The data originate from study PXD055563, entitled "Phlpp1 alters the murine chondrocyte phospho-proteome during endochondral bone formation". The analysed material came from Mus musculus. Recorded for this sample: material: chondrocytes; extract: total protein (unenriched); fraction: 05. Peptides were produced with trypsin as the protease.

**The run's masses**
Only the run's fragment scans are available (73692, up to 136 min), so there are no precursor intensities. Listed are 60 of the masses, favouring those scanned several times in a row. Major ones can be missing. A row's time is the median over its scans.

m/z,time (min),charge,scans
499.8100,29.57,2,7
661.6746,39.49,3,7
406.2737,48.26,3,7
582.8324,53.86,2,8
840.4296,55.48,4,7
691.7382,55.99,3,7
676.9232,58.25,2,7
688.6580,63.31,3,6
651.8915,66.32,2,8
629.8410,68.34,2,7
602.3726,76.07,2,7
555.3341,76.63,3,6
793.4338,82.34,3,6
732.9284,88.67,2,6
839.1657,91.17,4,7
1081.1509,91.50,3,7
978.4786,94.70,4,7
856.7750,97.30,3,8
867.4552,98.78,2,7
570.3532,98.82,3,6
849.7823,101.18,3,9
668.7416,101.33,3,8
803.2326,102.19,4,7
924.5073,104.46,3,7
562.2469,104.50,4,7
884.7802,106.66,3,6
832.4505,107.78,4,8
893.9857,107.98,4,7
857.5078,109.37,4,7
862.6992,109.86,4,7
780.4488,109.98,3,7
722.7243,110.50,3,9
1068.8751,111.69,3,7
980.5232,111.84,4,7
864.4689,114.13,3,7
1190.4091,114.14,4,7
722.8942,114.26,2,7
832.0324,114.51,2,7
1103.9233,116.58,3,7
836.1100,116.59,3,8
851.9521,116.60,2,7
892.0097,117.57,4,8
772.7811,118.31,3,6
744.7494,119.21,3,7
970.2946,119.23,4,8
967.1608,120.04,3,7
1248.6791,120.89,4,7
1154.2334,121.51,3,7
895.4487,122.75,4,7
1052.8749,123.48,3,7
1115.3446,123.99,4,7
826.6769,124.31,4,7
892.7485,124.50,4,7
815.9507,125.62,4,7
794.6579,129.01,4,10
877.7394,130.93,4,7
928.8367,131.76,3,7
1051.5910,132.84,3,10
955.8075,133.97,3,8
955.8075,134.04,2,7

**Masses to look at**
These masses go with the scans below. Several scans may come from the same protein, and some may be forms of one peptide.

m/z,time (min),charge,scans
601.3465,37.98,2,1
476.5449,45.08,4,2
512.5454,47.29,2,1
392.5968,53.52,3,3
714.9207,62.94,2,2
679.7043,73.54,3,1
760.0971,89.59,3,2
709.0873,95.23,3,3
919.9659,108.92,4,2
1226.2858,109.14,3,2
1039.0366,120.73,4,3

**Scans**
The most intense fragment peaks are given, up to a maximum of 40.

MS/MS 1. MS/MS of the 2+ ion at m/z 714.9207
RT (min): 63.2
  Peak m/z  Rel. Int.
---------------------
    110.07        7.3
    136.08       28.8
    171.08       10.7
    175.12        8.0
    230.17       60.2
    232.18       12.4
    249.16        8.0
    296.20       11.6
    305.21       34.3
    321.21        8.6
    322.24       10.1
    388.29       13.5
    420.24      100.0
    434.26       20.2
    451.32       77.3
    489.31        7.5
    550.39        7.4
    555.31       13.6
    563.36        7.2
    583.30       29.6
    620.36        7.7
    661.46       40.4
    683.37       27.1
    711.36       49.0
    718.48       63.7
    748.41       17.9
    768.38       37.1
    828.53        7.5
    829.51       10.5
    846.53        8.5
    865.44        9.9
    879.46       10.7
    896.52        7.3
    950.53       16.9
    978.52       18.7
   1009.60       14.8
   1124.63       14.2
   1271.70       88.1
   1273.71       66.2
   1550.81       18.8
Proposed sequence: (tmtpro)-DYQGPLK(tmtpro), probability 99%
Peak annotations: 420.24 b1, 451.32 y1, 718.48 y4, 711.36 b3, 661.46 y3, 768.38 b4, 305.21 whole tag, 583.30 b2, 136.08 immonium Y, 683.37 a3, 978.52 b6, 950.53 a6, 1009.60 y6, 555.31 a2, 829.51 y5-NH3, 865.44 b5, 846.53 y5

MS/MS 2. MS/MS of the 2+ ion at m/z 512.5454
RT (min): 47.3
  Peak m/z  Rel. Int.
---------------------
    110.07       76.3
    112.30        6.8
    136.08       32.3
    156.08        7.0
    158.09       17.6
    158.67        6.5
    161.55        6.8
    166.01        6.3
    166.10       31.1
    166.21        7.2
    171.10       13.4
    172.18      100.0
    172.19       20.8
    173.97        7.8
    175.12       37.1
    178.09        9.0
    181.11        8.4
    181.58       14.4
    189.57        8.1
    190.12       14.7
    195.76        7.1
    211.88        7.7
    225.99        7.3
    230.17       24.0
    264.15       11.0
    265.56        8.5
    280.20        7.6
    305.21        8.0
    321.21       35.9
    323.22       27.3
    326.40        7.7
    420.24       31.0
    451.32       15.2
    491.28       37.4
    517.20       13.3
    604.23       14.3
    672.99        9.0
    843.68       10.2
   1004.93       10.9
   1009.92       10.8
Proposed sequence: none found

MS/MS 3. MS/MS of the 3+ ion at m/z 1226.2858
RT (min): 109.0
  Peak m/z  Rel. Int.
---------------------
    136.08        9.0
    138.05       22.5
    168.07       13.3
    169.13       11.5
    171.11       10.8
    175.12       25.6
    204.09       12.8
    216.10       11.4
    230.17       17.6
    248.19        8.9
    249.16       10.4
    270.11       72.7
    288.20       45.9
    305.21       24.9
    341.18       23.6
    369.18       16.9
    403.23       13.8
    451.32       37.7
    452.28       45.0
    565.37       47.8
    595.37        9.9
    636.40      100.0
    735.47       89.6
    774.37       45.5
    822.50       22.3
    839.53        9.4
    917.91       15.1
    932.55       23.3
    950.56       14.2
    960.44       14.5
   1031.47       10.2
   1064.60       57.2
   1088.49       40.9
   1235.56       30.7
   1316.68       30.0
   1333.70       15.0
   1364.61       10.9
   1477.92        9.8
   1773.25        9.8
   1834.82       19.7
Proposed sequence: (tmtpro)-FLAVSQNPGDVLTPVPTGSQEFGAADQQDDLR, probability 99%
Peak annotations: 636.40 b3, 735.47 b4, 270.11 internal PGD, 1064.60 b7, 565.37 b2, 288.20 y2, 774.37 y6, 452.28 b1, 1088.49 y10, 1235.56 y11, 1316.68 b10-NH3, 175.12 y1, 305.21 whole tag, 932.55 b6-H2O, 822.50 b5, 1834.82 y17, 369.18 internal PGDV, 917.91 y17++, 1333.70 b10, 960.44 y8, 950.56 b6, 403.23 y3, 216.10 internal SQ, 1364.61 y12, 171.11 internal AV, 1031.47 y9

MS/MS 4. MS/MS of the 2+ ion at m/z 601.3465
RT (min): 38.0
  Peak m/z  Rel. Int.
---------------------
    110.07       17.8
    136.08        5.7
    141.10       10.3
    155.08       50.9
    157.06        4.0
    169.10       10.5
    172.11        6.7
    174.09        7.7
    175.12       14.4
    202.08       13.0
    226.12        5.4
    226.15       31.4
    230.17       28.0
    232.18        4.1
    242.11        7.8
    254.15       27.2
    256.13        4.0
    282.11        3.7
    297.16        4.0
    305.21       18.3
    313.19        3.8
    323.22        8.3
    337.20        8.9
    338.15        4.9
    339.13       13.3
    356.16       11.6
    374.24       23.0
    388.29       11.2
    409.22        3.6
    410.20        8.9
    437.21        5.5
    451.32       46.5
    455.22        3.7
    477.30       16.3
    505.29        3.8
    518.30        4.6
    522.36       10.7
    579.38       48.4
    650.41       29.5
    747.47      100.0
Proposed sequence: NSPGVPAGAK(tmtpro), probability 99%
Peak annotations: 747.47 y5, 155.08 internal PG, 579.38 y3, 451.32 y1, 650.41 y4, 254.15 internal PGV, 374.24 y5++, 305.21 whole tag, 339.13 b4-NH3, 202.08 b2, 356.16 b4, 522.36 y2, 169.10 internal PA, 141.10 internal PA-CO, 242.11 internal SPG, 174.09 a2, 437.21 b5-H2O, 226.12 internal PAG, 338.15 b4-H2O, 297.16 internal PAGA, 282.11 b3-NH3, 455.22 b5

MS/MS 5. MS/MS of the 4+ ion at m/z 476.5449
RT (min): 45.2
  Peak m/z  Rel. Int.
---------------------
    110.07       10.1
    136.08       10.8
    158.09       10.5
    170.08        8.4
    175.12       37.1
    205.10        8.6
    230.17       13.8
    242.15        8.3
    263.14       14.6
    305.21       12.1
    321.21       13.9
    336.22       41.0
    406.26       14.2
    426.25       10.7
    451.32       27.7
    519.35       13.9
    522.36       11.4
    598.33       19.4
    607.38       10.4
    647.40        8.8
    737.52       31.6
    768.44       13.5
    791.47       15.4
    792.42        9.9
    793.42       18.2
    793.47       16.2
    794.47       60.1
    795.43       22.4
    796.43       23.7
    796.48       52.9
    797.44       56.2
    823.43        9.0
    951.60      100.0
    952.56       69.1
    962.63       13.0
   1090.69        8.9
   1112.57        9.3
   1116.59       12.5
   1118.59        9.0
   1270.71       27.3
Proposed sequence: (tmtpro)-K(tmtpro)PQQQYAK(tmtpro), probability 90%
Peak annotations: 737.52 b1, 451.32 y1, 962.63 b3, 305.21 whole tag, 522.36 y2, 136.08 immonium Y, 1090.69 b4

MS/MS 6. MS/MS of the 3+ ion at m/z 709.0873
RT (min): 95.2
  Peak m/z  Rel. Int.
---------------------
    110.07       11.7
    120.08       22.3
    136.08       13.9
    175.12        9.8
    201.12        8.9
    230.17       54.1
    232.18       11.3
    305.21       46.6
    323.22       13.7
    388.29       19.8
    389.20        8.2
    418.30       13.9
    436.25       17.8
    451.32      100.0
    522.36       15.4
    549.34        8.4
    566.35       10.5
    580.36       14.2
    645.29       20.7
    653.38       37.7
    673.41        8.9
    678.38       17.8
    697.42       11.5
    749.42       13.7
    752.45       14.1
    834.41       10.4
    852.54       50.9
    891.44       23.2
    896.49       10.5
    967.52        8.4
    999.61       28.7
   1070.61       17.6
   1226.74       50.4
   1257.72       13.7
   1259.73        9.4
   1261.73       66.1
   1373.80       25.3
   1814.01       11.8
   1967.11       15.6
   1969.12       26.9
Proposed sequence: (tmtpro)-K(tmtpro)DFINFVSDK(tmtpro), probability 99%
Peak annotations: 451.32 y1, 852.54 b2, 1226.74 b5, 305.21 whole tag, 653.38 y3, 999.61 b3, 1373.80 b6, 120.08 immonium F, 752.45 y4, 566.35 y2

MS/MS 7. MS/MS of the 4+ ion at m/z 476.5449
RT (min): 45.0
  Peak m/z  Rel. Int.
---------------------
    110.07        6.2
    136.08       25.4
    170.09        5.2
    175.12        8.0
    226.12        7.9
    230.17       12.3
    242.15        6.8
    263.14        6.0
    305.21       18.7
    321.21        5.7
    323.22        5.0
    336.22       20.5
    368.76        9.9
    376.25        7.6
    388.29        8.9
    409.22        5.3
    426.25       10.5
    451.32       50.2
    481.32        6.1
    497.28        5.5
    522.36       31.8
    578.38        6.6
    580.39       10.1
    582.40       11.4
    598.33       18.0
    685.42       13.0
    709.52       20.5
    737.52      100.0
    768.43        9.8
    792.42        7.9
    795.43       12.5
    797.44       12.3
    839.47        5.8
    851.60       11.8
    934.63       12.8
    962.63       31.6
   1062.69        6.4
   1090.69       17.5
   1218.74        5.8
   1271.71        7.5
Same precursor as scan 5 and at about the same time. The peaks in common include scan 5's b1, b3, b4, y1 and y2.
Proposed sequence: (tmtpro)-K(tmtpro)PQQQYAK(tmtpro), probability 99%
Peak annotations: 737.52 b1, 451.32 y1, 522.36 y2, 962.63 b3, 136.08 immonium Y, 709.52 a1, 305.21 whole tag, 1090.69 b4, 685.42 y3, 934.63 a3, 226.12 internal PQ, 1062.69 a4, 1218.74 b5

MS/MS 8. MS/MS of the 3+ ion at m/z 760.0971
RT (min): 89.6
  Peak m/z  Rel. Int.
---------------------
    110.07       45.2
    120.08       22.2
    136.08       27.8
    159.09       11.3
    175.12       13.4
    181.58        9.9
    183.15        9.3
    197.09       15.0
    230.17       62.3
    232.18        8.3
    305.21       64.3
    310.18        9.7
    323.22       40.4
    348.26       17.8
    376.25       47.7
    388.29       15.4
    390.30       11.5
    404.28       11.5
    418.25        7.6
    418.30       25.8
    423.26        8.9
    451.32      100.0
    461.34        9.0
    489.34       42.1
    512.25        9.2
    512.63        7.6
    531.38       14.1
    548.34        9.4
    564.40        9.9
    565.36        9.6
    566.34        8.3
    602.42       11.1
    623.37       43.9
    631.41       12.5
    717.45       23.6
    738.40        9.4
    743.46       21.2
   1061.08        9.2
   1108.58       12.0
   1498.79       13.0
Proposed sequence: (tmtpro)-ALLDFEDK(tmtpro)N(deam)GDK(tmtpro), probability 90%
Peak annotations: 451.32 y1, 305.21 whole tag, 376.25 b1, 623.37 y3, 489.34 b2, 717.45 b4, 120.08 immonium F, 348.26 a1, 1108.58 b7, 602.42 b3, 738.40 y4, 548.34 y2-H2O, 461.34 a2, 566.34 y2

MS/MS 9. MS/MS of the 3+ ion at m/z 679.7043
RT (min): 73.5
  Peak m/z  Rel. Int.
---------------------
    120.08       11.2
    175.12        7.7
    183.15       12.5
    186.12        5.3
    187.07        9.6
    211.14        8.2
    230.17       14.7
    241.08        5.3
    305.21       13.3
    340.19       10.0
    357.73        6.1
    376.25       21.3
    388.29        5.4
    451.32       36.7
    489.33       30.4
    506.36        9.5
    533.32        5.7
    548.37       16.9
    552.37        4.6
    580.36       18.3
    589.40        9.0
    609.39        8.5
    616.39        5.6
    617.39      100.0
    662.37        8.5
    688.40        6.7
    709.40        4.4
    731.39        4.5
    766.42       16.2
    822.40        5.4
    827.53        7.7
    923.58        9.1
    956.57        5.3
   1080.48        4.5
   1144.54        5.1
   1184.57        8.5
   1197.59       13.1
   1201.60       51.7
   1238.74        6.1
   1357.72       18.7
Proposed sequence: (tmtpro)-ALQPLEEGEGEEK(tmtpro), probability 99%
Peak annotations: 617.39 b3, 451.32 y1, 489.33 b2, 376.25 b1, 580.36 y2, 766.42 y4, 305.21 whole tag, 183.15 internal PL-CO, 340.19 internal PLE, 187.07 internal EG, 589.40 a3, 211.14 internal PL, 827.53 b5, 956.57 b6, 709.40 y3

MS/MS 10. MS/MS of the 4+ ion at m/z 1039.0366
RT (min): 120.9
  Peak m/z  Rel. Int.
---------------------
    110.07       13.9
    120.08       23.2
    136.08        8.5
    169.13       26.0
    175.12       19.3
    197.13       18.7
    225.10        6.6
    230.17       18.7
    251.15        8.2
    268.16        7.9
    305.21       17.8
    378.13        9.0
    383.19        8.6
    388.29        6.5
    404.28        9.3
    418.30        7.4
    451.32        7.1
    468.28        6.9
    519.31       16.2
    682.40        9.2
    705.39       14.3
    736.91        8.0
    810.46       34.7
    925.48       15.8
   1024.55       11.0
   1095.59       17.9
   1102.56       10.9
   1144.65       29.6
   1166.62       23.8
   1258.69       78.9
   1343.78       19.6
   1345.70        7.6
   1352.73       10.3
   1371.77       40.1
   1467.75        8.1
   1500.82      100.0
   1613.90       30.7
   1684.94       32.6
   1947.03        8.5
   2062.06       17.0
Proposed sequence: (tmtpro)-YK(tmtpro)EDNIELAFDDLEPVADDSVAAVDQASHLVR, probability 99%
Peak annotations: 1500.82 b7, 1258.69 b5, 1371.77 b6, 810.46 y7, 1684.94 b9, 1613.90 b8, 1144.65 b4, 169.13 internal PV-CO, 1166.62 y11, 120.08 immonium F, 1343.78 a6, 175.12 y1, 197.13 internal PV, 1095.59 y10, 305.21 whole tag, 2062.06 b12, 925.48 y8, 110.07 immonium H, 1024.55 y9, 1352.73 y13, 682.40 y6, 378.13 internal FDD, 383.19 internal PVAD, 1947.03 b11, 136.08 immonium Y, 251.15 internal HL, 1467.75 y14, 268.16 internal PVA, 468.28 b1, 225.10 internal SH

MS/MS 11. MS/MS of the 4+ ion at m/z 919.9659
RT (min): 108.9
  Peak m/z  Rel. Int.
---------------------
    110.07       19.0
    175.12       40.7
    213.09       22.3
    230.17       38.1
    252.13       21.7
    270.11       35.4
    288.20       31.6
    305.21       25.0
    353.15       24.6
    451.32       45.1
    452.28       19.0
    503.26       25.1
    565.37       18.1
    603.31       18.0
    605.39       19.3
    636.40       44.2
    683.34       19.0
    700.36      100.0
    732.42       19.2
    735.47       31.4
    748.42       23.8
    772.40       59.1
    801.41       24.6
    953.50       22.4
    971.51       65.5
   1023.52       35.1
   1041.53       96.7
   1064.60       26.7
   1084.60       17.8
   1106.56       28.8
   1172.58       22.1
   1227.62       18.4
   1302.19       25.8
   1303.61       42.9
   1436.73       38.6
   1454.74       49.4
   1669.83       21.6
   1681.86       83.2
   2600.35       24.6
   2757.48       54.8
Same neutral mass as scan 3, at another charge and at about the same time. The peaks in common include scan 3's b1, b2, b3, b4, b7, y1 and y2.
Proposed sequence: (tmtpro)-FLAVSQNPGDVLTPVPTGSQEFGAADQQDDLR, probability 90%
Peak annotations: 636.40 b3, 175.12 y1, 288.20 y2, 735.47 b4, 1064.60 b7, 305.21 whole tag, 1172.58 y22++, 452.28 b1, 565.37 b2

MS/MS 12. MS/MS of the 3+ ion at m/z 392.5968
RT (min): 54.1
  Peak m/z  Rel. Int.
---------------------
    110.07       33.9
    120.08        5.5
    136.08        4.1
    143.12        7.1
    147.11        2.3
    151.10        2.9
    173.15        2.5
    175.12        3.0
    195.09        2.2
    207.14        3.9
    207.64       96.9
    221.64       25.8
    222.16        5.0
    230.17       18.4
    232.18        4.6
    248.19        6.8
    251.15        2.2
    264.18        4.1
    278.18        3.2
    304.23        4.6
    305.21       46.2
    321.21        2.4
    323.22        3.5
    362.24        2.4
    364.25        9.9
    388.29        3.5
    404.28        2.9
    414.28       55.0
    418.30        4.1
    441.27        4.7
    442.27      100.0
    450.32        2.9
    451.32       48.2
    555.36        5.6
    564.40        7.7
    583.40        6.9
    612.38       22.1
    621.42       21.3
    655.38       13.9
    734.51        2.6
Proposed sequence: LLQSLGLK(tmtpro), probability 90%
Peak annotations: 451.32 y1, 305.21 whole tag, 621.42 y3, 564.40 y2, 734.51 y4

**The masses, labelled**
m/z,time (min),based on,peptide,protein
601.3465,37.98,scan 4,NSPGVPAGAK(tmtpro),Golga2
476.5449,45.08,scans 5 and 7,(tmtpro)-K(tmtpro)PQQQYAK(tmtpro),Tmx1
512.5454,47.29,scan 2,no label,-
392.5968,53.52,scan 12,LLQSLGLK(tmtpro),Mvp
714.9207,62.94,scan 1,(tmtpro)-DYQGPLK(tmtpro),Acly
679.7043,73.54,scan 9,(tmtpro)-ALQPLEEGEGEEK(tmtpro),Mvp
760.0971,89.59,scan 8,(tmtpro)-ALLDFEDK(tmtpro)N(deam)GDK(tmtpro),Mvp
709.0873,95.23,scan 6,(tmtpro)-K(tmtpro)DFINFVSDK(tmtpro),Tmx1
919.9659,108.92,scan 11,(tmtpro)-FLAVSQNPGDVLTPVPTGSQEFGAADQQDDLR,Golga2
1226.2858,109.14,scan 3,(tmtpro)-FLAVSQNPGDVLTPVPTGSQEFGAADQQDDLR,Golga2
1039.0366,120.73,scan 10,(tmtpro)-YK(tmtpro)EDNIELAFDDLEPVADDSVAAVDQASHLVR,Myo18a

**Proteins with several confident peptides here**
- Scans 3, 4 and 11: 2 peptides of Golgin subfamily A member 2 (Golga2, Q921M4). These scans cover residues 36-45 and 900-931 of its 999 residues.
- Scans 5, 6 and 7: 2 peptides of Thioredoxin-related transmembrane protein 1 (Tmx1, Q8VBT0). These scans cover residues 121-130 and 213-220 of its 278 residues.
- Scans 8, 9 and 12: 3 peptides of Major vault protein (Mvp, Q9EQK5). These scans cover residues 125-136, 336-348 and 821-828 of its 861 residues.